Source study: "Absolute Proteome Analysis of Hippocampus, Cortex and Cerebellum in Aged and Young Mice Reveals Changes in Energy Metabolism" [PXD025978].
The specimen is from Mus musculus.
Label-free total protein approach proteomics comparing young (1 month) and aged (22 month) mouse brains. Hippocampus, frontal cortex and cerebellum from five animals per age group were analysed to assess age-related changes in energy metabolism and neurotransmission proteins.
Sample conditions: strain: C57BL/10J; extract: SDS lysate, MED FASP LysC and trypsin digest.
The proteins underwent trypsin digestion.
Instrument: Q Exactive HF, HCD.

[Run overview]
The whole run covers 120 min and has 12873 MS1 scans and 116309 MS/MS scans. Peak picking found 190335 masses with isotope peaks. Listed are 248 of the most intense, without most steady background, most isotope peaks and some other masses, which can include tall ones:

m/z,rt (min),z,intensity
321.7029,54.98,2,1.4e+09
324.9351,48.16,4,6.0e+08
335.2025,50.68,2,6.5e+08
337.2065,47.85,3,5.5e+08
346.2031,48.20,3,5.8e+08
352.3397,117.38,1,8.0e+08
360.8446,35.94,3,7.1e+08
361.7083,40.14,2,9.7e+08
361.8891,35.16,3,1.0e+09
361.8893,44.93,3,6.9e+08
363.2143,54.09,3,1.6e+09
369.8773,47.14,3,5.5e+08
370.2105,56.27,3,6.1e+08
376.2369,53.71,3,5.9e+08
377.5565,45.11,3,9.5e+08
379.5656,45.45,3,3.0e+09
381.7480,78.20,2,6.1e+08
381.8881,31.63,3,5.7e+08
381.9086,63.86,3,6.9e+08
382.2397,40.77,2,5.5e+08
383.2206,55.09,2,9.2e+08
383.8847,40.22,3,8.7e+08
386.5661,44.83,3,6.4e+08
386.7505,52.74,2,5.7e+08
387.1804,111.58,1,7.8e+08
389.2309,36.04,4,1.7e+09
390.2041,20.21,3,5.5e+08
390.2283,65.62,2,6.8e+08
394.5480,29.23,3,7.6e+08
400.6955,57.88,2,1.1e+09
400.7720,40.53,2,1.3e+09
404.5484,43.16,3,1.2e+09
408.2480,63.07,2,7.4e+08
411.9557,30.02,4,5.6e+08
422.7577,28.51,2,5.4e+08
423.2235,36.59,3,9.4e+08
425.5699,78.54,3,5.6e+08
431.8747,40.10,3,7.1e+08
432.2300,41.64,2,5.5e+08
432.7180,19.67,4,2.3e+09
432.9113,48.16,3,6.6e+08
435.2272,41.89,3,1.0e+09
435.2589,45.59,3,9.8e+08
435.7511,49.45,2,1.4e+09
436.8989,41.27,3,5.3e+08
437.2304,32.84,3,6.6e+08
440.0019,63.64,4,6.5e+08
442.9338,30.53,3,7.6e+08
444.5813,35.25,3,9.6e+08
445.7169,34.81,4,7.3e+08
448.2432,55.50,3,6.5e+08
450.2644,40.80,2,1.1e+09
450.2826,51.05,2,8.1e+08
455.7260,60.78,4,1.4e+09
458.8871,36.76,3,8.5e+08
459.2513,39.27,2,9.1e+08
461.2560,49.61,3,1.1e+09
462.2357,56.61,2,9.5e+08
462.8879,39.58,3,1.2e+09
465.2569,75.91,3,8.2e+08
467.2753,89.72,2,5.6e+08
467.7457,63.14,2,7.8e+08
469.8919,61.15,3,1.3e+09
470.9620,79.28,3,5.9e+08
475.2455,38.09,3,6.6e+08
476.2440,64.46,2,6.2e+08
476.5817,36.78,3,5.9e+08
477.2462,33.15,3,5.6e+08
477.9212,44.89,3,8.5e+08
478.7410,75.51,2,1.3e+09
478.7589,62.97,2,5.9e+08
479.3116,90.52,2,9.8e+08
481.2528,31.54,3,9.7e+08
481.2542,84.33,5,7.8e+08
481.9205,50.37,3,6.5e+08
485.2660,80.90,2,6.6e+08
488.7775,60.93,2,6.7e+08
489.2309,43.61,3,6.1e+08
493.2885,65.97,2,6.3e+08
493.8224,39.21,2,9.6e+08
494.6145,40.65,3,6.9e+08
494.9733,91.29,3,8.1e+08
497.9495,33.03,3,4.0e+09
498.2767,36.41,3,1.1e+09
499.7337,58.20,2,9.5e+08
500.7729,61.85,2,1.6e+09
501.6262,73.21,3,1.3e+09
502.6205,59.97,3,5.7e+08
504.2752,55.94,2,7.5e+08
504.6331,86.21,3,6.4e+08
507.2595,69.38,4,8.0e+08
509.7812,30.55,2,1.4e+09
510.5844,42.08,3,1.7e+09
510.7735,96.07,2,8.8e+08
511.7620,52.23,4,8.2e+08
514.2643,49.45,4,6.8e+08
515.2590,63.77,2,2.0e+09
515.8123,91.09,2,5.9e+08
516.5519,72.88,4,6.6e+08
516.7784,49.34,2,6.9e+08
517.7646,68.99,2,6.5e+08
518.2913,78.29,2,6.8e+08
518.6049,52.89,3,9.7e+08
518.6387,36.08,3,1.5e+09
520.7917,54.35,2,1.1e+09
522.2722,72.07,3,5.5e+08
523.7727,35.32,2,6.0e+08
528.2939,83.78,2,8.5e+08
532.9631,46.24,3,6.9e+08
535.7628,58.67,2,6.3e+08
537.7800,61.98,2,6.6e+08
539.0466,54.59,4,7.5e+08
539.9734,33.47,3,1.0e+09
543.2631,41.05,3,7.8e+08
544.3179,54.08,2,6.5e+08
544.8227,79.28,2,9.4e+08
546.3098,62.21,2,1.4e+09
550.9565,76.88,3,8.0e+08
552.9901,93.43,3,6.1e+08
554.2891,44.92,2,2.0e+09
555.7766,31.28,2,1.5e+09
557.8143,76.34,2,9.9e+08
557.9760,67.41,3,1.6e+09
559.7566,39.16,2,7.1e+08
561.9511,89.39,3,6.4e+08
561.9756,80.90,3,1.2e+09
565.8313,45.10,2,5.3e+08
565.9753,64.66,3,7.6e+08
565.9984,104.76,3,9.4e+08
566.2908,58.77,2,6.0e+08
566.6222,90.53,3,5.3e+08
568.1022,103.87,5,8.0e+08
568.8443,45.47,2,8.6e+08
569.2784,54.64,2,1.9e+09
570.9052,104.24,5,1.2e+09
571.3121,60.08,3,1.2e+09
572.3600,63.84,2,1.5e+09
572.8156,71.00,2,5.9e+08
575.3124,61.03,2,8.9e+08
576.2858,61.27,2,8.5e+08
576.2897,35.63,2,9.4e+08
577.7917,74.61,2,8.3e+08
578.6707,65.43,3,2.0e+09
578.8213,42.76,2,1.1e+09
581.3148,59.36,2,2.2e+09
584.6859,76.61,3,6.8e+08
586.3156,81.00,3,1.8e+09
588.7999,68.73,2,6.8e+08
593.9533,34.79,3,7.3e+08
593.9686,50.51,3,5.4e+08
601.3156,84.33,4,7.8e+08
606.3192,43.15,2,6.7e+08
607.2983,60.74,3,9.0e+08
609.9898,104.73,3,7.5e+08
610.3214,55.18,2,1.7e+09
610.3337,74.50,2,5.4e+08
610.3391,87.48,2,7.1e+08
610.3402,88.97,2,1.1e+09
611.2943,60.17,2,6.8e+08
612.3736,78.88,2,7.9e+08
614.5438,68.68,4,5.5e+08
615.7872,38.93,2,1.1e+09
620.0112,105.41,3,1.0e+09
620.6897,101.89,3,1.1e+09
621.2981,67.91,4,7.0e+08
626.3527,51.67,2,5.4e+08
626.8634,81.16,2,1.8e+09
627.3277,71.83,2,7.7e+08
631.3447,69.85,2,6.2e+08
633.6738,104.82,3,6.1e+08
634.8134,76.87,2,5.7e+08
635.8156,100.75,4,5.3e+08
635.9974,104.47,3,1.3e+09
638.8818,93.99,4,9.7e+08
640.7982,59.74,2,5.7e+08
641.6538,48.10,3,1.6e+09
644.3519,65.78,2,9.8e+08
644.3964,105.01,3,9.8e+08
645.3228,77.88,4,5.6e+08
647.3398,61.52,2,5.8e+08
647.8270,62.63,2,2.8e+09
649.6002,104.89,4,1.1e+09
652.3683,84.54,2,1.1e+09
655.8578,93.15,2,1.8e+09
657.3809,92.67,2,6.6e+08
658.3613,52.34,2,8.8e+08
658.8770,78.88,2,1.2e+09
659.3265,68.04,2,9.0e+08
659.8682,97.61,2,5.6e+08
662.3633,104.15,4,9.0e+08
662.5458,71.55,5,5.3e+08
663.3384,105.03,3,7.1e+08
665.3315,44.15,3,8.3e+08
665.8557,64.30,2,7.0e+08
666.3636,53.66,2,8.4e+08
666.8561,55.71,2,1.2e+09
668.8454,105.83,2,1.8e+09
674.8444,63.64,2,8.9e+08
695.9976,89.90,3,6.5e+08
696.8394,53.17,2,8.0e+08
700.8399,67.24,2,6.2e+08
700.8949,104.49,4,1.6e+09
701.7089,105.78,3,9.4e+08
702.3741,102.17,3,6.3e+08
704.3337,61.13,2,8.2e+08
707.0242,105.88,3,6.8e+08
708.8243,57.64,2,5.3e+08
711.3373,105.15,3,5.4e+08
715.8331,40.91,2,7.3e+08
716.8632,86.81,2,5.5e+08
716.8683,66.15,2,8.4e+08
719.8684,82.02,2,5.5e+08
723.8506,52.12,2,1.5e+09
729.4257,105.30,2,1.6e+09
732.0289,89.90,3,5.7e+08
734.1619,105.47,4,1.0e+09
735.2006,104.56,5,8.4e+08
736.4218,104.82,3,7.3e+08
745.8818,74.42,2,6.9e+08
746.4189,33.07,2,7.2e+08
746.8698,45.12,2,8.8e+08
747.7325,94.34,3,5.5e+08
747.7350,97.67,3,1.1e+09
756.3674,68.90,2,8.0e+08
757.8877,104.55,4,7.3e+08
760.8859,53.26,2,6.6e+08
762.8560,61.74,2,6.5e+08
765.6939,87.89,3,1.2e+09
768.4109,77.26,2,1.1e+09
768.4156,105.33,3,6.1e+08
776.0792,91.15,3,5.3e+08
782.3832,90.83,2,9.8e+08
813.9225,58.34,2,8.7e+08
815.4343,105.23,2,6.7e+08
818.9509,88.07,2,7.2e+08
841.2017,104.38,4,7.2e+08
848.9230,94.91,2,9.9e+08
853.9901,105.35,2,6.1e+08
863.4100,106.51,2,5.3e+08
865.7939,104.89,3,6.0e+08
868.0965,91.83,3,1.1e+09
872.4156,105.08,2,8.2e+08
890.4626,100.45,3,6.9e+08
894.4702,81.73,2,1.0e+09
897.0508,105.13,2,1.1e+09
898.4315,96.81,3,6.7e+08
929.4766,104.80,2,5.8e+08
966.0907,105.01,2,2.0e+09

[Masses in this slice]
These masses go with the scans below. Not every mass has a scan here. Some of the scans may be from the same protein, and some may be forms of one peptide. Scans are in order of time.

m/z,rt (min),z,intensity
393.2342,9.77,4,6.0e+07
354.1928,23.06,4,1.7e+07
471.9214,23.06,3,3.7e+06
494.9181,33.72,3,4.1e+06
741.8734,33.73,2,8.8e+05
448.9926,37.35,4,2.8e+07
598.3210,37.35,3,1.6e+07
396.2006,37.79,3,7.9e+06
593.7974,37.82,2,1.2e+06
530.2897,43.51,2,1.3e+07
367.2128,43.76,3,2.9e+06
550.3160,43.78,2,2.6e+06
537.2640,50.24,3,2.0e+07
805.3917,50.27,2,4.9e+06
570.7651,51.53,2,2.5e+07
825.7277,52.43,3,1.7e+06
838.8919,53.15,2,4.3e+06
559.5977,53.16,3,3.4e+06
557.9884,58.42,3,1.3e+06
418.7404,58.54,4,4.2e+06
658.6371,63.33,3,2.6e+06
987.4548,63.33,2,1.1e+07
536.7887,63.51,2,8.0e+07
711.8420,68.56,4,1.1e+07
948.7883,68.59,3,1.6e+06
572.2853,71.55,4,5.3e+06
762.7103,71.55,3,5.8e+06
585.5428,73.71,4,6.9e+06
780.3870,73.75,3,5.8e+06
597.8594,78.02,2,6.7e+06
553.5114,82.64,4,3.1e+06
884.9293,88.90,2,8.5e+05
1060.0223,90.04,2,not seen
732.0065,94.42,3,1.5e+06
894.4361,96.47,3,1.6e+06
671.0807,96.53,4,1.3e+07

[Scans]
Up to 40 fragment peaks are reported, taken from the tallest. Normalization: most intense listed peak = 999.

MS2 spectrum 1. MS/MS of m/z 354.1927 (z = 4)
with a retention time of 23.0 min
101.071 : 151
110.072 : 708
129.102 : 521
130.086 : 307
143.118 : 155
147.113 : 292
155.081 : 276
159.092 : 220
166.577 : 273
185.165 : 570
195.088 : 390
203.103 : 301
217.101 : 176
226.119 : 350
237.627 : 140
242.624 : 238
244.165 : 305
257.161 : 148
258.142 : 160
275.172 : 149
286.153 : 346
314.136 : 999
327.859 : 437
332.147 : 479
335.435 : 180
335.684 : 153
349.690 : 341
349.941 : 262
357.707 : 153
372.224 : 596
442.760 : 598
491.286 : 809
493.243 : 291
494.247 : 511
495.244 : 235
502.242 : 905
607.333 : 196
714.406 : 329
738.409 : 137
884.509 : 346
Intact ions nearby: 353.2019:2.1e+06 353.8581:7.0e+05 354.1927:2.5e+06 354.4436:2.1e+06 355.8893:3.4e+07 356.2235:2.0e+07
Ions assigned: immonium Q 101.071 | immonium H 110.072 | y1-18 129.102 | y1-17 130.086 | y1 147.113 | internal PG 155.081 | immonium W 159.092 | b3^2 166.577 | b2 195.088 | b4^2 217.101 | internal QP 226.119 | y2 244.165 | b3-18 314.136 | y8^3 327.859 | b3 332.147 | p-18^4 349.690 | p-17^4 349.941 | y5^2 357.707 | y3 372.224 | y7^2 442.760 | y8^2 491.286 | y5 714.406 | internal PGLWRQ 738.409 | y7 884.509
Peptide matches:
- GHHTPGLWRQPK	confident

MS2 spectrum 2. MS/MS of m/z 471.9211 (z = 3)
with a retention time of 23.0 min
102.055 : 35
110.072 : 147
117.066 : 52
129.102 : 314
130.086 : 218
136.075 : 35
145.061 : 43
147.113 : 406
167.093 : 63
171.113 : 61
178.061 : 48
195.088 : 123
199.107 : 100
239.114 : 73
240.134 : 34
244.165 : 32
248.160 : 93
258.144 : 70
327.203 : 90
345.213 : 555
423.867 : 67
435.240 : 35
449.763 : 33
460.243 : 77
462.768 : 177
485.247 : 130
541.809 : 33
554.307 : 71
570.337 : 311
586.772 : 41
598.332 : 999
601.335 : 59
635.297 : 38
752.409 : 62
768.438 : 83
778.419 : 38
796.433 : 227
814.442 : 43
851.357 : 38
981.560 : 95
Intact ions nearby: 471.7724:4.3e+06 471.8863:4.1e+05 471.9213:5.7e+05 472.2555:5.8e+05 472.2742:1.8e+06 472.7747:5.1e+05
Same neutral mass as scan 1, in a different charge state and at about the same time. Shared peaks include scan 1's b2, y1 and y2.
Ions assigned: immonium H 110.072 | y1-18 129.102 | y1-17 130.086 | y1 147.113 | a2 167.093 | b2 195.088 | y2 244.165 | y9^2 541.809 | y10-18^2 601.335 | y8 981.560
Peptide matches:
- GHHTPGLWRQPK	fairly confident

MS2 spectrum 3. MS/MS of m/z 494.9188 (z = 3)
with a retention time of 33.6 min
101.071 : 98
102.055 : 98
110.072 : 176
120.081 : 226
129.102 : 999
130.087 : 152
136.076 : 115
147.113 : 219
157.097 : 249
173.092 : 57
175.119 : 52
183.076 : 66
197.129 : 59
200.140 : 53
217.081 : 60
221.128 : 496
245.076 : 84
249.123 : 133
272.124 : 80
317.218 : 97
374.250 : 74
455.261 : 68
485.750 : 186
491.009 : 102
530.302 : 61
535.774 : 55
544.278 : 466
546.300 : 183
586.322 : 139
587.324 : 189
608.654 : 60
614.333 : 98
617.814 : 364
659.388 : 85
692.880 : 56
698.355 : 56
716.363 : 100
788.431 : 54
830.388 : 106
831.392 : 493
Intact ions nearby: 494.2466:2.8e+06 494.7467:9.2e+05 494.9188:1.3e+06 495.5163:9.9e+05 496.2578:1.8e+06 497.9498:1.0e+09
Ions assigned: immonium Q 101.071 | immonium E 102.055 | immonium F 120.081 | y1-18 129.102 | y1-17 130.087 | y1 147.113 | y3-18^2 173.092 | a2 221.128 | b2 249.123 | y9-17^2 535.774 | y9^2 544.278 | y10^2 617.814 | y6-18 716.363
Peptide matches:
- TFFPQQRSQSEK	fairly confident

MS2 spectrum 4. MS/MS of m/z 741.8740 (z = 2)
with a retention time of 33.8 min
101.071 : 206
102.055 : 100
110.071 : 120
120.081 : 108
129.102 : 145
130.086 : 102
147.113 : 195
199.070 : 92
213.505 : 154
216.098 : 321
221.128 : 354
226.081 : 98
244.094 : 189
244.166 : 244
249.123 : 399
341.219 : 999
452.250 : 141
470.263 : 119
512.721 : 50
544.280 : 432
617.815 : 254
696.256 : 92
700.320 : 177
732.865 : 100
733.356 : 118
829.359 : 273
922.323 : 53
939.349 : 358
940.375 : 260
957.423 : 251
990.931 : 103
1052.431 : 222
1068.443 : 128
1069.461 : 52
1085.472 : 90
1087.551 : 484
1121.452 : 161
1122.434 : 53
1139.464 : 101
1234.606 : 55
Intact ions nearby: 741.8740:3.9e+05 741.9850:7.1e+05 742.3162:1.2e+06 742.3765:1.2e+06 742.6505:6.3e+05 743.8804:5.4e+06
The same neutral mass as scan 3, at another charge and at about the same time. Shared peaks include that scan's b2, y1, y9^2 and y10^2.
Ions assigned: immonium Q 101.071 | immonium E 102.055 | immonium F 120.081 | y1-18 129.102 | y1-17 130.086 | y1 147.113 | a2 221.128 | b2 249.123 | y9^2 544.280 | y10^2 617.815 | p-18^2 732.865 | p-17^2 733.356 | y9 1087.551 | y10 1234.606
Peptide matches:
- TFFPQQRSQSEK	fairly confident

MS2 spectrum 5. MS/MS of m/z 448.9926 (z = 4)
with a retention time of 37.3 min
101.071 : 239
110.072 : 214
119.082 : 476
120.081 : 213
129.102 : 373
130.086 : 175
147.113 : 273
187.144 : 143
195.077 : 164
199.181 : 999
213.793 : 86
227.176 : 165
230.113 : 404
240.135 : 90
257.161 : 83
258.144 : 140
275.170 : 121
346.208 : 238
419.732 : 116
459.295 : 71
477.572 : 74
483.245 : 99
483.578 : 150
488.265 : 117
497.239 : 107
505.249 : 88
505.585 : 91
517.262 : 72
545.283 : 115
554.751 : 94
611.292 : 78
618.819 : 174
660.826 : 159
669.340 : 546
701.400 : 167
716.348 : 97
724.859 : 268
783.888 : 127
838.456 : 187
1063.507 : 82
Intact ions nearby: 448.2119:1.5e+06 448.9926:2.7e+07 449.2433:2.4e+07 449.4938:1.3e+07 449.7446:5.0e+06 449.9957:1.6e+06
Ions assigned: immonium Q 101.071 | immonium H 110.072 | immonium F 120.081 | y1-18 129.102 | y1-17 130.086 | y1 147.113 | a2 199.181 | b2 227.176 | internal TQ 230.113 | y2-18 257.161 | y2-17 258.144 | y2 275.170 | y3 346.208 | y7^2 419.732 | y4 459.295 | b12^3 483.245 | b12^3 isotope 483.578 | y8^2 488.265 | y9^2 545.283 | y10^2 618.819 | y11-17^2 660.826 | y11^2 669.340 | y6 701.400 | y12-17^2 724.859 | y13^2 783.888 | y7 838.456
Peptide matches:
- LITQTFNHHNQLAQK	confident

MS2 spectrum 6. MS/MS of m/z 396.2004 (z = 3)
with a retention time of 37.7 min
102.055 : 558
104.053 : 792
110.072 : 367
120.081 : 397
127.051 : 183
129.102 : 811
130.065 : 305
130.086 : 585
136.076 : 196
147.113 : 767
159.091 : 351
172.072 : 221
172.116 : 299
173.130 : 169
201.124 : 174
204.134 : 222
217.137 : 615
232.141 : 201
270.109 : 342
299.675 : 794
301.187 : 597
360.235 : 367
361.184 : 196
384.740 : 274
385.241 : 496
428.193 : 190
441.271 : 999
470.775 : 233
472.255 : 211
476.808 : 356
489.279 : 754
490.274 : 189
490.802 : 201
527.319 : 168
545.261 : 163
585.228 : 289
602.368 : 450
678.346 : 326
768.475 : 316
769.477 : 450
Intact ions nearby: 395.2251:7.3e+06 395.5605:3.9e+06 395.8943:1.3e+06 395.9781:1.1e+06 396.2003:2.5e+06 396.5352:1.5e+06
Ions assigned: immonium E 102.055 | y1-18 129.102 | y1-17 130.086 | y1 147.113 | immonium W 159.091 | b3 270.109 | y3 360.235 | y4-17 472.255 | y4 489.279 | y9^2 545.261 | b5 585.228 | y5 602.368
Peptide matches:
- PGDWELEGRK	confident

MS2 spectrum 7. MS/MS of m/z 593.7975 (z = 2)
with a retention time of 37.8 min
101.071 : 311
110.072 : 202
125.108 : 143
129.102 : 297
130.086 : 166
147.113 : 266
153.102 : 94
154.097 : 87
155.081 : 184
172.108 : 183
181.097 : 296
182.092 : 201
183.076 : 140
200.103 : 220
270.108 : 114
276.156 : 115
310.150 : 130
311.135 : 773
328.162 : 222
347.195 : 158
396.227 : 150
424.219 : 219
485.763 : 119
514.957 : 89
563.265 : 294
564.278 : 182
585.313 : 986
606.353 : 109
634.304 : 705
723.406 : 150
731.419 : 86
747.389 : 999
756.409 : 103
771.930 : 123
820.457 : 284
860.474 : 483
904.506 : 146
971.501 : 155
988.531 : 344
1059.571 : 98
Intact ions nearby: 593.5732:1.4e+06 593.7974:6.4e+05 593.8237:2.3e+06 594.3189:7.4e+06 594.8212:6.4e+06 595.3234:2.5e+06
Ions assigned: y1-18 129.102 | y1-17 130.086 | y1 147.113 | b2 155.081 | b3 270.108 | y6 731.419
Peptide matches:
- PGDWELEGRK	tentative

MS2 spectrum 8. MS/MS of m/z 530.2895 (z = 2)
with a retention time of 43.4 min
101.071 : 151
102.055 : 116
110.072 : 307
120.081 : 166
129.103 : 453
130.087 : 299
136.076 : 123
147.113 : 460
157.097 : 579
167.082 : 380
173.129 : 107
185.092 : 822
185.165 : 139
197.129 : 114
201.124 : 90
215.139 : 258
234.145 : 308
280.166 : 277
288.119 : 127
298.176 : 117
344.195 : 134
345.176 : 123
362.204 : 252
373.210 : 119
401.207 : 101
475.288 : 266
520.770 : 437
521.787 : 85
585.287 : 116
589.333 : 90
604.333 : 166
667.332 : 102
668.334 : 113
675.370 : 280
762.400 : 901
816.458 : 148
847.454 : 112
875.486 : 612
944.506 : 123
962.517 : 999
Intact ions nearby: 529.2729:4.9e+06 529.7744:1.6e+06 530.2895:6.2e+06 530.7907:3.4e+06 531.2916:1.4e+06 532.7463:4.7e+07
Ions assigned: immonium Q 101.071 | immonium E 102.055 | y1-18 129.103 | y1-17 130.087 | y1 147.113 | a2 157.097 | b2-18 167.082 | internal SL-28 173.129 | b2 185.092 | internal SL 201.124 | y2 234.145 | b3-18 280.166 | internal SAE 288.119 | b3 298.176 | y3-18 344.195 | y3-17 345.176 | y3 362.204 | y4 475.288 | b6 585.287 | y5 604.333 | y6 675.370 | y7 762.400 | y8 875.486 | y9-18 944.506 | y9 962.517
Peptide matches:
- PSLSAEIQSK	confident

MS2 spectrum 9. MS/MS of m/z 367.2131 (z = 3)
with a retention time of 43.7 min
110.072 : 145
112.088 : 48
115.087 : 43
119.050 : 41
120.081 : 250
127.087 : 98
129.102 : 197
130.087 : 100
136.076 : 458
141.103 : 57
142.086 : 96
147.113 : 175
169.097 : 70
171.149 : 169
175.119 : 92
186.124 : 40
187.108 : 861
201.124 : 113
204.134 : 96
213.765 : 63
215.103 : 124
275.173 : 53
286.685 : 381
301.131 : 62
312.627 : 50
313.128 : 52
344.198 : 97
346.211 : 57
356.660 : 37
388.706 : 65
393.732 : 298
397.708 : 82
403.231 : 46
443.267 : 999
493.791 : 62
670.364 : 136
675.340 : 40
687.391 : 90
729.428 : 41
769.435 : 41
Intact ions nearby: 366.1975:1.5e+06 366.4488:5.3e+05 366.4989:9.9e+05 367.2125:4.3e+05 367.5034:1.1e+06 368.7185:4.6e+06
Ions assigned: immonium R-17 112.088 | y1 175.119 | a2 187.108 | b2 215.103 | y4^2 286.685 | y5^2 344.198 | y6^2 393.732 | y7^2 443.267 | y5-17 670.364 | y5 687.391 | y6-17 769.435
Peptide matches:
- DVVVDIQRR	confident

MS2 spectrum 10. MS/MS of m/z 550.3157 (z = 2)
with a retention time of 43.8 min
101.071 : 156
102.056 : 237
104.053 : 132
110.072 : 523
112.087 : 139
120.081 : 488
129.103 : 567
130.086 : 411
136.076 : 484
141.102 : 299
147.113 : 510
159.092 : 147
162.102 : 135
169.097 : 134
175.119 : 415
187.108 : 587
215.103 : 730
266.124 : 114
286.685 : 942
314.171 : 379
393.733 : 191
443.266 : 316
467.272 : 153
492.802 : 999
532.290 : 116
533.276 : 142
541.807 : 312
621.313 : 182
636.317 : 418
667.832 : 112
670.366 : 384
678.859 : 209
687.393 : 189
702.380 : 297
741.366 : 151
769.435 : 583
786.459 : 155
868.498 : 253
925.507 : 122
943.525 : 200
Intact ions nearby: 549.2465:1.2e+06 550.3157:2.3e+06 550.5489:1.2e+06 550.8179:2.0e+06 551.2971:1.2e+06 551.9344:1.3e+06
Same neutral mass as scan 9, at another charge and at about the same time. The peaks in common include that scan's b2, y1, y4^2, y5, y6^2 and y7^2.
Ions assigned: immonium Q 101.071 | immonium R-17 112.087 | y1 175.119 | a2 187.108 | b2 215.103 | y4^2 286.685 | b3 314.171 | y6^2 393.733 | y7^2 443.266 | y8^2 492.802 | p-17^2 541.807 | y5-17 670.366 | y5 687.393 | y6-17 769.435 | y6 786.459 | y7-17 868.498 | b8 925.507
Peptide matches:
- DVVVDIQRR	confident

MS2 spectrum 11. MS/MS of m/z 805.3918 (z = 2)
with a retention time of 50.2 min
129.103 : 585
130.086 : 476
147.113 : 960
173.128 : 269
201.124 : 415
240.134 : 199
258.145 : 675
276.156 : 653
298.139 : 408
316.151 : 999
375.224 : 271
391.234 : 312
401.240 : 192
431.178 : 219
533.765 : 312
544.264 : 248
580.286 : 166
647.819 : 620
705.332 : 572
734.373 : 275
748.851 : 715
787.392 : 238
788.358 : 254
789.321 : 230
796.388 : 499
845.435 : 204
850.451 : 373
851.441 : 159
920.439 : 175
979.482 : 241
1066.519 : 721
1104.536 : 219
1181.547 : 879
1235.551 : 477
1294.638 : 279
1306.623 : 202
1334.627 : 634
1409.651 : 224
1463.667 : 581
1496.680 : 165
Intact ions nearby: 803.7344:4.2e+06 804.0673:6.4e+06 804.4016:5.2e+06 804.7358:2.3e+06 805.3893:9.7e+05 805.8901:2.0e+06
Ions assigned: y1-18 129.103 | y1-17 130.086 | y1 147.113 | a2 173.128 | b2 201.124 | y2-18 258.145 | y2 276.156 | b3-18 298.139 | b3 316.151 | y3 375.224 | internal SDLD 431.178 | y9^2 533.765 | b5 544.264 | y11^2 647.819 | y12^2 705.332 | y13^2 748.851 | p-18^2 796.388 | y7 850.451 | y8 979.482 | y9 1066.519 | y10 1181.547 | b11 1235.551 | y11 1294.638 | a12 1306.623 | b12 1334.627 | y12 1409.651 | b13 1463.667 | y13 1496.680
Peptide matches:
- LSDLDSETRSMVEK	confident

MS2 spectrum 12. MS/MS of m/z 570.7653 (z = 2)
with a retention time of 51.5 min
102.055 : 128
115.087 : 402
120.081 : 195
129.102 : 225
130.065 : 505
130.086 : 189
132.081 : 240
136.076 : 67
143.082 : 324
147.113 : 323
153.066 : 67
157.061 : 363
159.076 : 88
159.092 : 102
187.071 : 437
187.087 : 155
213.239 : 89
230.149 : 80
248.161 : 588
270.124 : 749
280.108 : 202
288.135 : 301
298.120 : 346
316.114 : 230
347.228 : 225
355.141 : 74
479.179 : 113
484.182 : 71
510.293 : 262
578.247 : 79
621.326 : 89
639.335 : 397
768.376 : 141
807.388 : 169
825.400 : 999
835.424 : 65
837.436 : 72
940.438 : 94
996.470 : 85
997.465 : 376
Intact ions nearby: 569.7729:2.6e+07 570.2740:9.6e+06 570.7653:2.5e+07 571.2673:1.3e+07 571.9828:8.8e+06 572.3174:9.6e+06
Ions assigned: a1 102.055 | y1-18 129.102 | y1-17 130.086 | immonium Y 136.076 | y1 147.113 | internal GE-28 159.076 | immonium W 159.092 | internal GE 187.071 | y2-18 230.149 | y2 248.161 | a2 288.135 | b2-18 298.120 | internal GEE 316.114 | y3 347.228 | b3-18 355.141 | internal GEEY 479.179 | b4-18 484.182 | y4 510.293 | y5-18 621.326 | y5 639.335 | y6 768.376 | y7-18 807.388 | y7 825.400
Peptide matches:
- EWGEEYVTK	confident

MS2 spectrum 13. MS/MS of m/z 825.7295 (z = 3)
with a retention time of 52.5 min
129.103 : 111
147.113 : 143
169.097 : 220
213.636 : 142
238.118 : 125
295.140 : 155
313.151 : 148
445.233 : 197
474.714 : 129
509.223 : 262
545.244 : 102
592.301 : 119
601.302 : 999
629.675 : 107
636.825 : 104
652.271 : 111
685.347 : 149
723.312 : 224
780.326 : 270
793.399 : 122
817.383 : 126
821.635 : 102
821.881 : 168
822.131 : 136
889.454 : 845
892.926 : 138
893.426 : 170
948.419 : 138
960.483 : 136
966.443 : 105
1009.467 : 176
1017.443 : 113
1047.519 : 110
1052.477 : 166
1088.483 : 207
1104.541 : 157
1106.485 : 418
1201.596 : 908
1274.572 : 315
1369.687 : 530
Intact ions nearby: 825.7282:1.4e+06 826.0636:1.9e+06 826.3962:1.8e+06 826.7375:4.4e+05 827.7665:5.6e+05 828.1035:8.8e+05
Ions assigned: internal PA 169.097 | internal GPAS 313.151 | y8^2 445.233 | b10^2 474.714 | b11-18^2 509.223 | b12-17^2 545.244 | y12-18^2 592.301 | y12^2 601.302 | y13^2 636.825 | b6 652.271 | y14^2 685.347 | b7 723.312 | b8 780.326 | y8 889.454 | b20^2 892.926 | b20^2 isotope 893.426 | b10 948.419 | y9 960.483 | b11-18 1017.443 | y10 1047.519 | b12-18 1088.483 | y11 1104.541 | b12 1106.485 | y12 1201.596 | b14 1274.572 | y14 1369.687
Peptide matches:
- EEHGAQAGPASAPAPGSAPTQGSPFR	fairly confident

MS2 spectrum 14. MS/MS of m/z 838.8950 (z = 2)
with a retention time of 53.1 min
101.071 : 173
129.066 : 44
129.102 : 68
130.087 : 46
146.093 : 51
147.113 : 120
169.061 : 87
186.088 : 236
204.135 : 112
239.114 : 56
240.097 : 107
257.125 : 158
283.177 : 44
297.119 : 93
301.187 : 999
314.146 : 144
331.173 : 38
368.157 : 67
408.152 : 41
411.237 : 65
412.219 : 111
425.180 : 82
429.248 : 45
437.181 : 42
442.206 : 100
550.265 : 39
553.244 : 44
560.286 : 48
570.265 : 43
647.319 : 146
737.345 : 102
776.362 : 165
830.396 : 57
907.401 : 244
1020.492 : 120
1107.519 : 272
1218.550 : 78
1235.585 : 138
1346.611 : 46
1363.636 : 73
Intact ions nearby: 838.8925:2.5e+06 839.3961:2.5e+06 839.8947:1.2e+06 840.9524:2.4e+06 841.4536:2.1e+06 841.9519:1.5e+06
Ions assigned: immonium Q 101.071 | y1-18 129.102 | y1-17 130.087 | y1 147.113 | b2-17 169.061 | b2 186.088 | y2 204.135 | internal QQ 257.125 | y3-18 283.177 | b3-17 297.119 | y3 301.187 | b3 314.146 | y4-18 411.237 | y4-17 412.219 | b4-17 425.180 | y4 429.248 | b4 442.206 | y5 560.286 | b5 570.265 | y6 647.319 | y13-18^2 737.345 | y7 776.362 | y8 907.401 | y9 1020.492 | y10 1107.519 | y11-17 1218.550 | y11 1235.585 | y12-17 1346.611 | y12 1363.636
Peptide matches:
- GQQQQSLMESMQPGK	confident

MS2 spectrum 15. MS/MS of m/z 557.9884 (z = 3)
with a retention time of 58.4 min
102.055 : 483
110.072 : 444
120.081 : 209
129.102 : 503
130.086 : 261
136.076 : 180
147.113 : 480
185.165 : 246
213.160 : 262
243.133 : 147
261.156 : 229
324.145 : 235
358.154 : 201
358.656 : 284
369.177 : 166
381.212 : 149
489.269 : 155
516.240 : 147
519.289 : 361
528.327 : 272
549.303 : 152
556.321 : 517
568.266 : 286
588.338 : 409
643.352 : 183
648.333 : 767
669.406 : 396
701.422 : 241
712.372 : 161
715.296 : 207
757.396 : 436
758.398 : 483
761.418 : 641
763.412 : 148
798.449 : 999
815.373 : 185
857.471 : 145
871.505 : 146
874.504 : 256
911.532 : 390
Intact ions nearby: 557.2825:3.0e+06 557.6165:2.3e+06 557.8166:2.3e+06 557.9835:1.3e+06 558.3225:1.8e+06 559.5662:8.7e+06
Ions assigned: immonium E 102.055 | y1-18 129.102 | y1-17 130.086 | y1 147.113 | internal LE 243.133 | y6^2 381.212 | y4 519.289 | b5 556.321 | y5 648.333 | b6 669.406 | y6 761.418 | b7 798.449 | y7-17 857.471 | y7 874.504 | b8 911.532
Peptide matches:
- RQTVALELLESERK	confident
Another precursor seems to contribute: HWPFM[Oxidation]VVNDAGRPK (3+), giving b2 324.145 | y5 528.327 | b4 568.266 | y6 643.352 | y7 757.396

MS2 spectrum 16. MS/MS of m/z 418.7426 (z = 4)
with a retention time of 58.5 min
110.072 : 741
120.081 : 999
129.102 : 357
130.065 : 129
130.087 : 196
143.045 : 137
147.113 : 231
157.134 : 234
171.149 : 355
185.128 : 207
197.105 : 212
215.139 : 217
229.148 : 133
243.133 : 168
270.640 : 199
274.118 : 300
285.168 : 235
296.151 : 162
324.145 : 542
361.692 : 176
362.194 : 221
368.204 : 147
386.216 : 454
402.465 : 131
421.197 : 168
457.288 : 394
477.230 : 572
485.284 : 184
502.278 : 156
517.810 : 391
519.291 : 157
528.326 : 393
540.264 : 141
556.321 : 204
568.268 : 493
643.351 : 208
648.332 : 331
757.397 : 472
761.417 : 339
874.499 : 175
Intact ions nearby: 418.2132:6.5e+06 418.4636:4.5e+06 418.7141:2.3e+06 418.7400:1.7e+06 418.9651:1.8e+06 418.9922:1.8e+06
The same neutral mass as scan 15, in a different charge state and at about the same time. Recurring here: that scan's b5, y1, y4, y5, y6 and y7.
Ions assigned: y1-18 129.102 | y1-17 130.087 | y1 147.113 | b2 285.168 | b3-18 368.204 | b3 386.216 | b4 485.284 | y8^2 502.278 | y4 519.291 | b5 556.321 | y5 648.332 | y6 761.417 | y7 874.499
Peptide matches:
- RQTVALELLESERK	confident
Another precursor seems to contribute: HWPFM[Oxidation]VVNDAGRPK (4+), giving b2 324.145 | b3 421.197 | y4 457.288 | y5 528.326 | b4 568.268 | y6 643.351 | y7 757.397

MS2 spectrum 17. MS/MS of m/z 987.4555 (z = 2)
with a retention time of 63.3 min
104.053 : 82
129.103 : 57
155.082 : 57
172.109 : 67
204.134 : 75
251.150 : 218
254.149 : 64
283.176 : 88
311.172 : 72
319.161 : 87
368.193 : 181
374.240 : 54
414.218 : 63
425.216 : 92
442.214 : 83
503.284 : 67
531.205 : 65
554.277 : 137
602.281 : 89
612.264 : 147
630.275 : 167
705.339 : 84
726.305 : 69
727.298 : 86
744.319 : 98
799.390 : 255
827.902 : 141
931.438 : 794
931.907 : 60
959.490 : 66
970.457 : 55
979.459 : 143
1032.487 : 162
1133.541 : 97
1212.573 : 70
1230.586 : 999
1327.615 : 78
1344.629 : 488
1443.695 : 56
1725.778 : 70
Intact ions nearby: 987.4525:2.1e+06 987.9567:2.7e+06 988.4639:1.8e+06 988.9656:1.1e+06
Ions assigned: immonium M 104.053 | y1-18 129.103 | internal GP 155.082 | internal PGV 254.149 | internal VNP 311.172 | internal PGVN 368.193 | y3 374.240 | y4 503.284 | b6 531.205 | a7 602.281 | b7-18 612.264 | b7 630.275 | y6 705.339 | b8-18 726.305 | b8-17 727.298 | b8 744.319 | y15^2 799.390 | y16^2 827.902 | y8 931.438 | y9 1032.487 | y10 1133.541 | y11-18 1212.573 | y11 1230.586 | y12-17 1327.615 | y12 1344.629 | y13 1443.695
Peptide matches:
- GMMGPGVNPTTPESDENLK	confident

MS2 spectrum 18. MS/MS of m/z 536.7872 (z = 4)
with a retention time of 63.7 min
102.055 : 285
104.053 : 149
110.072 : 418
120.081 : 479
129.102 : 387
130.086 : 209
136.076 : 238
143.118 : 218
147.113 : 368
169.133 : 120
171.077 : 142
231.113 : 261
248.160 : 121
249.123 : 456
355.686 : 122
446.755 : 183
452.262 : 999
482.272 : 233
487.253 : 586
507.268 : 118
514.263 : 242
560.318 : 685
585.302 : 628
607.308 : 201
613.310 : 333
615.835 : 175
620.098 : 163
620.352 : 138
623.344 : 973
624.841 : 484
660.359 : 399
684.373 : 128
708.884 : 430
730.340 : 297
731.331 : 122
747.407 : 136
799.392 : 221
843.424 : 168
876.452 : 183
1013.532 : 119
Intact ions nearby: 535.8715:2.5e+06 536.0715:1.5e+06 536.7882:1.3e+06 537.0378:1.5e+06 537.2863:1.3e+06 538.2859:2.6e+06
Ions assigned: a1 102.055 | immonium F 120.081 | immonium Y 136.076 | a2 249.123 | b6-18^2 355.686 | y7^2 446.755 | internal PRTP 452.262 | y8^2 482.272 | y10^2 560.318 | b5-18 613.310 | y11-18^2 615.835 | internal PRTPPA 620.352 | y17^3 623.344 | y11^2 624.841 | y12^2 660.359 | y13^2 708.884
Peptide matches:
- EFPRTPPAEGVAPRLYSTR	fairly confident

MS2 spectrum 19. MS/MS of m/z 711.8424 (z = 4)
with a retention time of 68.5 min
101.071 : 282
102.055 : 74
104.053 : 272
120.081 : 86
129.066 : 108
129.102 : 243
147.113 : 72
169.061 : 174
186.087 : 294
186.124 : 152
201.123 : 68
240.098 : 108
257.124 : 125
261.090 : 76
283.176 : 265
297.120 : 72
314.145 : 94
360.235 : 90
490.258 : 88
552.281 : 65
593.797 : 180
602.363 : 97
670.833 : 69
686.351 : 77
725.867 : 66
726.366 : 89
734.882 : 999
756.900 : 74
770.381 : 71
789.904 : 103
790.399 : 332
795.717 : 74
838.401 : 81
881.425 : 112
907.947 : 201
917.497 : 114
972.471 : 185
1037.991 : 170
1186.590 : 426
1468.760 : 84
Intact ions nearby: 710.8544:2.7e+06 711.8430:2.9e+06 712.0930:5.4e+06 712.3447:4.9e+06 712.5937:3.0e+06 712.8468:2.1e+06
Against scan 14, the neutral mass is about 1167.57 Da heavier. Recurring here: that scan's b2, b3 and y1. Moved by the same mass: that scan's y3 to 1468.760 (y13 here).
Ions assigned: immonium Q 101.071 | immonium E 102.055 | immonium M 104.053 | y1-18 129.102 | y1 147.113 | b2-17 169.061 | b2 186.087 | internal GK 186.124 | internal SL 201.123 | internal QQ 257.124 | internal ME 261.090 | internal PGK 283.176 | b3-17 297.120 | b3 314.145 | y3 360.235 | y13^3 490.258 | internal PGKPGD 552.281 | y10^2 593.797 | y5 602.363 | y12^2 686.351 | y13-17^2 726.366 | y13^2 734.882 | b7 770.381 | y14-18^2 789.904 | y14-17^2 790.399 | y16^2 907.947 | y17^2 972.471 | y18^2 1037.991 | y10 1186.590 | y13 1468.760
Peptide matches:
- GQQQQSLMESMQPGKPGDWELEGRK	confident

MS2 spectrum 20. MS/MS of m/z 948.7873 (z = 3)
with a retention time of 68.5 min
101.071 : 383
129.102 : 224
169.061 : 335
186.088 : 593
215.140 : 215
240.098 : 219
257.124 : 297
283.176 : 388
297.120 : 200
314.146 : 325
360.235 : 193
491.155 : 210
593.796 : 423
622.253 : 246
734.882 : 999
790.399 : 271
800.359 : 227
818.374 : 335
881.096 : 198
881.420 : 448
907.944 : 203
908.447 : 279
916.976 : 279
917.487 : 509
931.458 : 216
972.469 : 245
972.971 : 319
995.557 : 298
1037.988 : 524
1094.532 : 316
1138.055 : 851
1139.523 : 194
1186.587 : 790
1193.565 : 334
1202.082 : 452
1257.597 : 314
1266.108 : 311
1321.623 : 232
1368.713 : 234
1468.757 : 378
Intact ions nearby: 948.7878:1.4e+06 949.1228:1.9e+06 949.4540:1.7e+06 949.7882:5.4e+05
The same neutral mass as scan 19, at another charge and at about the same time. The peaks in common include scan 19's y3, y10, y10^2, y13, y13^2, y16^2, y17^2 and y18^2.
Ions assigned: immonium Q 101.071 | y1-18 129.102 | b2-17 169.061 | b2 186.088 | internal QQ 257.124 | internal PGK 283.176 | b3-17 297.120 | b3 314.146 | y3 360.235 | y10^2 593.796 | y13^2 734.882 | y14-17^2 790.399 | y16^2 907.944 | y16^2 isotope 908.447 | y7 917.487 | y17^2 972.469 | y17^2 isotope 972.971 | y18^2 1037.988 | y19^2 1094.532 | y20^2 1138.055 | y10 1186.587 | y21-17^2 1193.565 | y21^2 1202.082 | y22-17^2 1257.597 | y22^2 1266.108 | y23-17^2 1321.623 | y13 1468.757
Peptide matches:
- GQQQQSLMESMQPGKPGDWELEGRK	confident

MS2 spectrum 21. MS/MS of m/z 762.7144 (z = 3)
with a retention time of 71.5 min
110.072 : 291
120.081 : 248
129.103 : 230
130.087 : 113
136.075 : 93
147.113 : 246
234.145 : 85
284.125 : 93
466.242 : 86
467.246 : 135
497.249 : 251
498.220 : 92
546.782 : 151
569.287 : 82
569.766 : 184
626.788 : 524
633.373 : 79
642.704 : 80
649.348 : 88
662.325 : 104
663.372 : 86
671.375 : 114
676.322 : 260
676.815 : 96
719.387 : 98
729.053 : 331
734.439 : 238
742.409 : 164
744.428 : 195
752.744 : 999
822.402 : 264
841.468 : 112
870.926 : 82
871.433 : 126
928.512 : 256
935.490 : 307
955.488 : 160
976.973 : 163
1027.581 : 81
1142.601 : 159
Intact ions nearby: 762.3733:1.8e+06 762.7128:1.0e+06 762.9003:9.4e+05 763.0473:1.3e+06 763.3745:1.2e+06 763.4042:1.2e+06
Ions assigned: immonium H 110.072 | y1-18 129.103 | y1-17 130.087 | y1 147.113 | b11^2 569.766 | b12^2 626.788 | b13^2 676.322 | y7 719.387 | y8 822.402 | y9 935.490
Peptide matches:
- DAGQGRHSSLENVLCETSLAAK	fairly confident

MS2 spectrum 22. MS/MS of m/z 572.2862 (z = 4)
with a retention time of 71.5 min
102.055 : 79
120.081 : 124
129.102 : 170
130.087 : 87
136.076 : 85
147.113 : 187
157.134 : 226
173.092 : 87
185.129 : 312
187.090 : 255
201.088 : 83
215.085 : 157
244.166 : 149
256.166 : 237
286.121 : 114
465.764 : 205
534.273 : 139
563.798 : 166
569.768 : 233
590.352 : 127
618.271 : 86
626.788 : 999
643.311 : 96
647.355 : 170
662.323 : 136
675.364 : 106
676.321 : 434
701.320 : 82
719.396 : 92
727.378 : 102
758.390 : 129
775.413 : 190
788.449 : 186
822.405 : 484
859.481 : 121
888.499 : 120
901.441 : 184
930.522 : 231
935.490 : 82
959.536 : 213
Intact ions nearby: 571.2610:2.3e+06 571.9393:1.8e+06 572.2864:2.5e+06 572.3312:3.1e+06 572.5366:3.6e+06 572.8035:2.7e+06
Same neutral mass as scan 21, at another charge and at about the same time. Recurring here: that scan's b11^2, b12^2, b13^2, y1, y7, y8 and y9.
Ions assigned: immonium E 102.055 | y1-18 129.102 | y1-17 130.087 | y1 147.113 | b11^2 569.768 | y6 590.352 | b12-17^2 618.271 | b12^2 626.788 | b13^2 676.321 | y7 719.396 | y8 822.405 | y9 935.490
Peptide matches:
- DAGQGRHSSLENVLCETSLAAK	fairly confident
Another precursor seems to contribute: LAALQLMQQK (2+), giving b2 185.129 | b3 256.166 | y4 534.273 | y5 647.355 | y6 775.413 | y7 888.499 | y8 959.536

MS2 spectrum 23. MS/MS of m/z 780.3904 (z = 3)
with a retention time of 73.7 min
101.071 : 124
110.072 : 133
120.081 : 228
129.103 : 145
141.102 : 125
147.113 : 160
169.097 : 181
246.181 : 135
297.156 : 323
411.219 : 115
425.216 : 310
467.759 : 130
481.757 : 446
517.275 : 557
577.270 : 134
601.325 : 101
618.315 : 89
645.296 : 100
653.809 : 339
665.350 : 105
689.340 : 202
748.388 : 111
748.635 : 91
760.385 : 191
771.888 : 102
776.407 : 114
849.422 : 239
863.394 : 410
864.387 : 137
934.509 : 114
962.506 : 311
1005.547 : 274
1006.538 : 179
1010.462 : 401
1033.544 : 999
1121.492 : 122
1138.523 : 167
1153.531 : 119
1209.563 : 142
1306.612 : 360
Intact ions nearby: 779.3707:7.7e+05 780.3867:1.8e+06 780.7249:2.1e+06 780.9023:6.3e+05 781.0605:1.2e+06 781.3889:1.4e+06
Ions assigned: immonium Q 101.071 | immonium H 110.072 | immonium F 120.081 | y1-18 129.103 | internal AP-28 141.102 | y1 147.113 | internal AP 169.097 | y2 246.181 | internal PAQ 297.156 | b7^2 425.216 | b8^2 481.757 | b9^2 517.275 | b11^2 601.325 | y5 618.315 | y12-17^2 645.296 | y12^2 653.809 | b12^2 665.350 | y7 760.385 | b7 849.422 | y8 863.394 | a8 934.509 | b8 962.506 | a9 1005.547 | y9 1010.462 | b9 1033.544 | y10-17 1121.492 | y10 1138.523 | y11 1209.563 | y12 1306.612
Peptide matches:
- HERPESLLAPAQFCAAEQDVK	confident

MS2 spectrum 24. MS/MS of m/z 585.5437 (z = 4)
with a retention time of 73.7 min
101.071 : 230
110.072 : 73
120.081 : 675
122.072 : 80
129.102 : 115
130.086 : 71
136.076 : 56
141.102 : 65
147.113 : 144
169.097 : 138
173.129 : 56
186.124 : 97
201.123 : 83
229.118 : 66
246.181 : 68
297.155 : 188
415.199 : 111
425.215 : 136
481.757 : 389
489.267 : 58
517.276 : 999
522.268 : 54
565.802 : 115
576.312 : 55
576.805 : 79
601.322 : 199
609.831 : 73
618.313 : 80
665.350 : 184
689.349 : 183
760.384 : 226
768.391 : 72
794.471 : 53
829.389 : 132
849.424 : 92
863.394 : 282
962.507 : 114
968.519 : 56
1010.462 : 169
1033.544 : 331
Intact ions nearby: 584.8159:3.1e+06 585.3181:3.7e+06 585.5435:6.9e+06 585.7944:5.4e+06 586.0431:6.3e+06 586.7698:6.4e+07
The same neutral mass as scan 23, at another charge and at about the same time. Shared peaks include scan 23's b11^2, b12^2, y1, y2, y5, y7, y8 and y9.
Ions assigned: immonium Q 101.071 | immonium H 110.072 | immonium F 120.081 | y1-18 129.102 | y1-17 130.086 | internal AP-28 141.102 | y1 147.113 | internal AP 169.097 | internal SL-28 173.129 | internal SL 201.123 | y2 246.181 | internal PAQ 297.155 | b7^2 425.215 | b8^2 481.757 | y4 489.267 | b9^2 517.276 | b10^2 565.802 | b11^2 601.322 | y5 618.313 | b12^2 665.350 | y6 689.349 | y7 760.384 | b7 849.424 | y8 863.394 | b8 962.507 | y9 1010.462 | b9 1033.544
Peptide matches:
- HERPESLLAPAQFCAAEQDVK	confident

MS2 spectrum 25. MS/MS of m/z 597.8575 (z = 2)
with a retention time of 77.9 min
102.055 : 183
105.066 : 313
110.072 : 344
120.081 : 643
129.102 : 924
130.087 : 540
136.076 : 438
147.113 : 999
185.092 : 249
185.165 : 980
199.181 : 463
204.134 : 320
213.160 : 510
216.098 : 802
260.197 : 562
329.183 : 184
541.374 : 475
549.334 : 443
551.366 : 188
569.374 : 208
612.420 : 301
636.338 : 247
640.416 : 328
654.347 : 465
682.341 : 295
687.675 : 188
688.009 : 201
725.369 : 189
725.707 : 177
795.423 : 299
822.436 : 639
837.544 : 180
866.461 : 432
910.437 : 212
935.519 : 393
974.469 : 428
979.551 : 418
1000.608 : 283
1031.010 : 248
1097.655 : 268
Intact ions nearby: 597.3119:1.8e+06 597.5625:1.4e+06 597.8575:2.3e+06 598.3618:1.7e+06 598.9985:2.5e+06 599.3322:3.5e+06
Ions assigned: y1-18 129.102 | y1-17 130.087 | y1 147.113 | y2 260.197 | y5 541.374 | y11^2 549.334 | b7-18 636.338 | b7 654.347 | b9 822.436 | b10 935.519 | y10 1000.608 | y11 1097.655
Peptide matches:
- PPSATSIPAILK	fairly confident

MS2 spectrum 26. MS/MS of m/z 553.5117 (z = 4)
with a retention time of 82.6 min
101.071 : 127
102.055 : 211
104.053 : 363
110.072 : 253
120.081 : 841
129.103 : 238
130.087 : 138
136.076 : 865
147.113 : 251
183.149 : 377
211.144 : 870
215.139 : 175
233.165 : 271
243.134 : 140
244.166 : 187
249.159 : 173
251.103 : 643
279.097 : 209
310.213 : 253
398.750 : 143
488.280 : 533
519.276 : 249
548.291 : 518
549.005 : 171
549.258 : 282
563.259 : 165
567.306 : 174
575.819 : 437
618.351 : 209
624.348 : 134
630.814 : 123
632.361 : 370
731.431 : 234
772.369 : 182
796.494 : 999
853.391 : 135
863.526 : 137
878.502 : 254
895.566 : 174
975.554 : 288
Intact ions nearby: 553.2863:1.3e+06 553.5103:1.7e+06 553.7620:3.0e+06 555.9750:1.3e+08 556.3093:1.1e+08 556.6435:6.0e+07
Ions assigned: a1 101.071 | immonium E 102.055 | immonium M 104.053 | immonium H 110.072 | immonium F 120.081 | y1-18 129.103 | y1-17 130.087 | immonium Y 136.076 | y1 147.113 | y2 244.166 | p-18^4 549.005 | p-17^4 549.258 | y14^2 853.391
Peptide matches:
- QTYLEEMHLEDATRFCPK	tentative

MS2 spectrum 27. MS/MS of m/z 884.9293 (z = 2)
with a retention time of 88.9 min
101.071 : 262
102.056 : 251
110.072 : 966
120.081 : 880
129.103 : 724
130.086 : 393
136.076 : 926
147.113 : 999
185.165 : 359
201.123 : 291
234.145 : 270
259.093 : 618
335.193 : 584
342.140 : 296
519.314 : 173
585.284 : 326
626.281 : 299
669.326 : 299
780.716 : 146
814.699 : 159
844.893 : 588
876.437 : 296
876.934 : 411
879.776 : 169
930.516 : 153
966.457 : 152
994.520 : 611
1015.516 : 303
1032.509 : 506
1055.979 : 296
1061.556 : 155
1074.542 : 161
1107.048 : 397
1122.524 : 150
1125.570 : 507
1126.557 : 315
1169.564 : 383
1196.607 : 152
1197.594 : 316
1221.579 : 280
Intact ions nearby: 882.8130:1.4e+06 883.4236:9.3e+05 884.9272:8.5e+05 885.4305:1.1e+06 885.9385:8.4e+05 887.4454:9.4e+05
Ions assigned: immonium Q 101.071 | a1 102.056 | y1-18 129.103 | y1-17 130.086 | y1 147.113 | y2 234.145 | b2 259.093 | y3 335.193 | y5 519.314 | b6-18 626.281 | y9 994.520 | y10 1125.570 | y11 1196.607
Peptide matches:
- EELSNAMSM[Oxidation]IQAITSK	confident

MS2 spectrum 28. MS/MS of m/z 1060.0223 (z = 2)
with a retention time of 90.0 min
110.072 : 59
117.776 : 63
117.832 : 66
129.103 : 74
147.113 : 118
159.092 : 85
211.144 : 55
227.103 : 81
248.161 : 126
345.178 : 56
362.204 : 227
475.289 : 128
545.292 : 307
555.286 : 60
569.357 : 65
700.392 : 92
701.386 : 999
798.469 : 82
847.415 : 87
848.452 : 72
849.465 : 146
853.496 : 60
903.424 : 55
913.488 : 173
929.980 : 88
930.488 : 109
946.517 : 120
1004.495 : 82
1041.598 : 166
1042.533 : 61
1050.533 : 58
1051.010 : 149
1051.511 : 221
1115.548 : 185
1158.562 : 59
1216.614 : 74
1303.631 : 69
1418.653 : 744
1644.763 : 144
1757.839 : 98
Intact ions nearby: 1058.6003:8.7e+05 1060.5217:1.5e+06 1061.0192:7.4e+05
Ions assigned: y1-18 129.103 | y1 147.113 | immonium W 159.092 | internal PE 227.103 | y2 248.161 | y3-17 345.178 | y3 362.204 | y4 475.289 | y6 701.386 | y15^2 929.980 | y15^2 isotope 930.488 | y9 1004.495 | p-18^2 1051.010 | p-17^2 1051.511 | b8 1115.548 | b9 1216.614 | b10 1303.631 | b11 1418.653 | b13 1644.763 | b14 1757.839
Peptide matches:
- MEWWNRLVTSDPEINTK	confident

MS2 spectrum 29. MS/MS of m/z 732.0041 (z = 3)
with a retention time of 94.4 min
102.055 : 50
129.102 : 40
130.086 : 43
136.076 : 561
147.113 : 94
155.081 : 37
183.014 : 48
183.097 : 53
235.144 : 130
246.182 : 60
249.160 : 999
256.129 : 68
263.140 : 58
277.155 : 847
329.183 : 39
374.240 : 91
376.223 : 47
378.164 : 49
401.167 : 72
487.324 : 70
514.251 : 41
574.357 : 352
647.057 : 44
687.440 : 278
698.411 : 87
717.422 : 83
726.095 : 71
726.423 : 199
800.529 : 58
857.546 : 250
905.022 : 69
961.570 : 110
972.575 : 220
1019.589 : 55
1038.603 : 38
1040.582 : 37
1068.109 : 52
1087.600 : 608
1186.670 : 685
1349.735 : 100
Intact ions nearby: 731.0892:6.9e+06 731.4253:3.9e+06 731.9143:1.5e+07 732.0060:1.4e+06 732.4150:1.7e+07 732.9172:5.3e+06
Ions assigned: immonium E 102.055 | y1-18 129.102 | y1-17 130.086 | immonium Y 136.076 | y1 147.113
Peptide matches:
- [Gln->pyro-Glu]-QTYLEEMHLEDATRFCPK	tentative

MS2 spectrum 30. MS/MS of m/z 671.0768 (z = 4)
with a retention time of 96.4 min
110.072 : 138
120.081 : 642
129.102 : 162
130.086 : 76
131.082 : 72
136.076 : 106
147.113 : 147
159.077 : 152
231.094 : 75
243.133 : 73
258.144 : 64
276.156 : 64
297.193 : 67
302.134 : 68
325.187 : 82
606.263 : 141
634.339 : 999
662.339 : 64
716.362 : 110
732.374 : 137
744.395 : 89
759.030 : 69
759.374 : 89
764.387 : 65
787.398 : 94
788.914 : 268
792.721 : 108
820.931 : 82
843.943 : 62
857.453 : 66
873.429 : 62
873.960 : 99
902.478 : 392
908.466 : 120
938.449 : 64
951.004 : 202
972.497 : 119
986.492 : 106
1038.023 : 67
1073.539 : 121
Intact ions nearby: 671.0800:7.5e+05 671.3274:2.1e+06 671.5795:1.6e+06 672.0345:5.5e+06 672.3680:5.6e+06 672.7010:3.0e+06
Ions assigned: immonium H 110.072 | immonium F 120.081 | y1-18 129.102 | y1-17 130.086 | a2 131.082 | immonium Y 136.076 | y1 147.113 | b2 159.077 | y2-18 258.144 | y2 276.156 | internal TEA 302.134 | y13^2 787.398 | y20^3 792.721 | y14^2 843.943 | y15^2 908.466 | y8 938.449 | y16^2 972.497 | y17^2 1038.023 | y18^2 1073.539
Peptide matches:
- TGFTEAMQELTRIQHGEYALEEK	confident

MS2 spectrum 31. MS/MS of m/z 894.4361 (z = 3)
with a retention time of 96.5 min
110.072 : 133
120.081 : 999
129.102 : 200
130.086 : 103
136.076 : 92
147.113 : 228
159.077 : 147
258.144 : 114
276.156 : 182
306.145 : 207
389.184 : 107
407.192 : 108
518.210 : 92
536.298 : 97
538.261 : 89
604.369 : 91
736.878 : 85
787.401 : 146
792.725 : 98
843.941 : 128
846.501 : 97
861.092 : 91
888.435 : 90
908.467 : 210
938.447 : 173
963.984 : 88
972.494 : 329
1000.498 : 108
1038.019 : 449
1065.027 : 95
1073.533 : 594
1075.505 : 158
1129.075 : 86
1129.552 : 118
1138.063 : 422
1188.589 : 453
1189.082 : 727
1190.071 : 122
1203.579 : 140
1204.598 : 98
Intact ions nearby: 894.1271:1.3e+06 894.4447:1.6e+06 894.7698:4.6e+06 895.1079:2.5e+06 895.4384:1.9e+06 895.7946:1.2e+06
The same neutral mass as scan 30, in a different charge state and at about the same time. Recurring here: scan 30's y8, y13^2, y14^2, y15^2, y16^2, y17^2, y18^2 and y20^3.
Ions assigned: immonium H 110.072 | immonium F 120.081 | y1-18 129.102 | y1-17 130.086 | immonium Y 136.076 | y1 147.113 | b2 159.077 | y2-18 258.144 | y2 276.156 | b3 306.145 | b4-18 389.184 | b4 407.192 | y9^2 538.261 | y12^2 736.878 | y13^2 787.401 | y20^3 792.725 | y14^2 843.941 | p-18^3 888.435 | y15^2 908.467 | y8 938.447 | y16-17^2 963.984 | y16^2 972.494 | y17^2 1038.019 | y18-17^2 1065.027 | y18^2 1073.533 | y9 1075.505 | y19-17^2 1129.552 | y19^2 1138.063 | y20^2 1188.589 | y20^2 isotope 1189.082
Peptide matches:
- TGFTEAMQELTRIQHGEYALEEK	confident

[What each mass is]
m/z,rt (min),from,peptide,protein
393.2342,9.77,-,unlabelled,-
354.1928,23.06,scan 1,GHHTPGLWRQPK,Arhgef33
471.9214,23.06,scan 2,GHHTPGLWRQPK,Arhgef33
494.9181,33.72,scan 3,TFFPQQRSQSEK,Arhgef33
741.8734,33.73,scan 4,TFFPQQRSQSEK,Arhgef33
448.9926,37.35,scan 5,LITQTFNHHNQLAQK,Nudc
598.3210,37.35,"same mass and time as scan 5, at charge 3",LITQTFNHHNQLAQK,Nudc
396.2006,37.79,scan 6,PGDWELEGRK,Arhgef33
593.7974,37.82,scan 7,PGDWELEGRK (uncertain),"Arhgef33, if the peptide is right"
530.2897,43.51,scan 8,PSLSAEIQSK,Arhgef33
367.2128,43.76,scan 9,DVVVDIQRR,Nudc
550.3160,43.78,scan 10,DVVVDIQRR,Nudc
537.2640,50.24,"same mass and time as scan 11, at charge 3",LSDLDSETRSMVEK,Nudc
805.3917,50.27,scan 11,LSDLDSETRSMVEK,Nudc
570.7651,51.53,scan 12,EWGEEYVTK,Arhgef33
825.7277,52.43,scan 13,EEHGAQAGPASAPAPGSAPTQGSPFR,Arhgef33
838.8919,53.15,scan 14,GQQQQSLMESMQPGK,Arhgef33
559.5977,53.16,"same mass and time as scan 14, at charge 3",GQQQQSLMESMQPGK,Arhgef33
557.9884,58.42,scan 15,RQTVALELLESERK,Arhgef33
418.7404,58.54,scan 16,RQTVALELLESERK,Arhgef33
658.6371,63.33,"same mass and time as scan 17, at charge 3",GMMGPGVNPTTPESDENLK,Arhgef33
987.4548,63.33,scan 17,GMMGPGVNPTTPESDENLK,Arhgef33
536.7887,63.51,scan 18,EFPRTPPAEGVAPRLYSTR,Arhgef33
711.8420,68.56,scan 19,GQQQQSLMESMQPGKPGDWELEGRK,Arhgef33
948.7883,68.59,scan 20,GQQQQSLMESMQPGKPGDWELEGRK,Arhgef33
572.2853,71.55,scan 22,DAGQGRHSSLENVLCETSLAAK,Arhgef33
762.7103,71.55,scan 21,DAGQGRHSSLENVLCETSLAAK,Arhgef33
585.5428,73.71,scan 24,HERPESLLAPAQFCAAEQDVK,Arhgef33
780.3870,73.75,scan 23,HERPESLLAPAQFCAAEQDVK,Arhgef33
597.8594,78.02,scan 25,PPSATSIPAILK,-
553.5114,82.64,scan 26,QTYLEEMHLEDATRFCPK (uncertain),"Arhgef33, if the peptide is right"
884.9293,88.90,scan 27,EELSNAMSM[Oxidation]IQAITSK,Arhgef33
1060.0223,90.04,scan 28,MEWWNRLVTSDPEINTK,Nudc
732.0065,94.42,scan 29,[Gln->pyro-Glu]-QTYLEEMHLEDATRFCPK (only a guess),"Arhgef33, if the peptide is right"
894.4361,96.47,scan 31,TGFTEAMQELTRIQHGEYALEEK,Arhgef33
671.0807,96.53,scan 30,TGFTEAMQELTRIQHGEYALEEK,Arhgef33

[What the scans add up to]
- Scans 1, 2, 3, 4, 6, 8, 12, 13, 14, 15, 16, 17, 18, 19, 20, 21, 22, 23, 24, 27, 30 and 31: 15 peptides of Rho guanine nucleotide exchange factor 33 (Arhgef33, Q8BW86). These scans cover residues 35-57, 81-96, 126-151, 192-232, 236-244, 252-287, 529-574, 720-738 and 771-782 of its 850 residues. Scans 7, 26 and 29 may belong here too.
- Scans 5, 9, 10, 11 and 28: 4 peptides of Nuclear migration protein nudC (Nudc, O35685). These scans cover residues 54-68, 198-206, 252-268 and 277-290 of its 332 residues.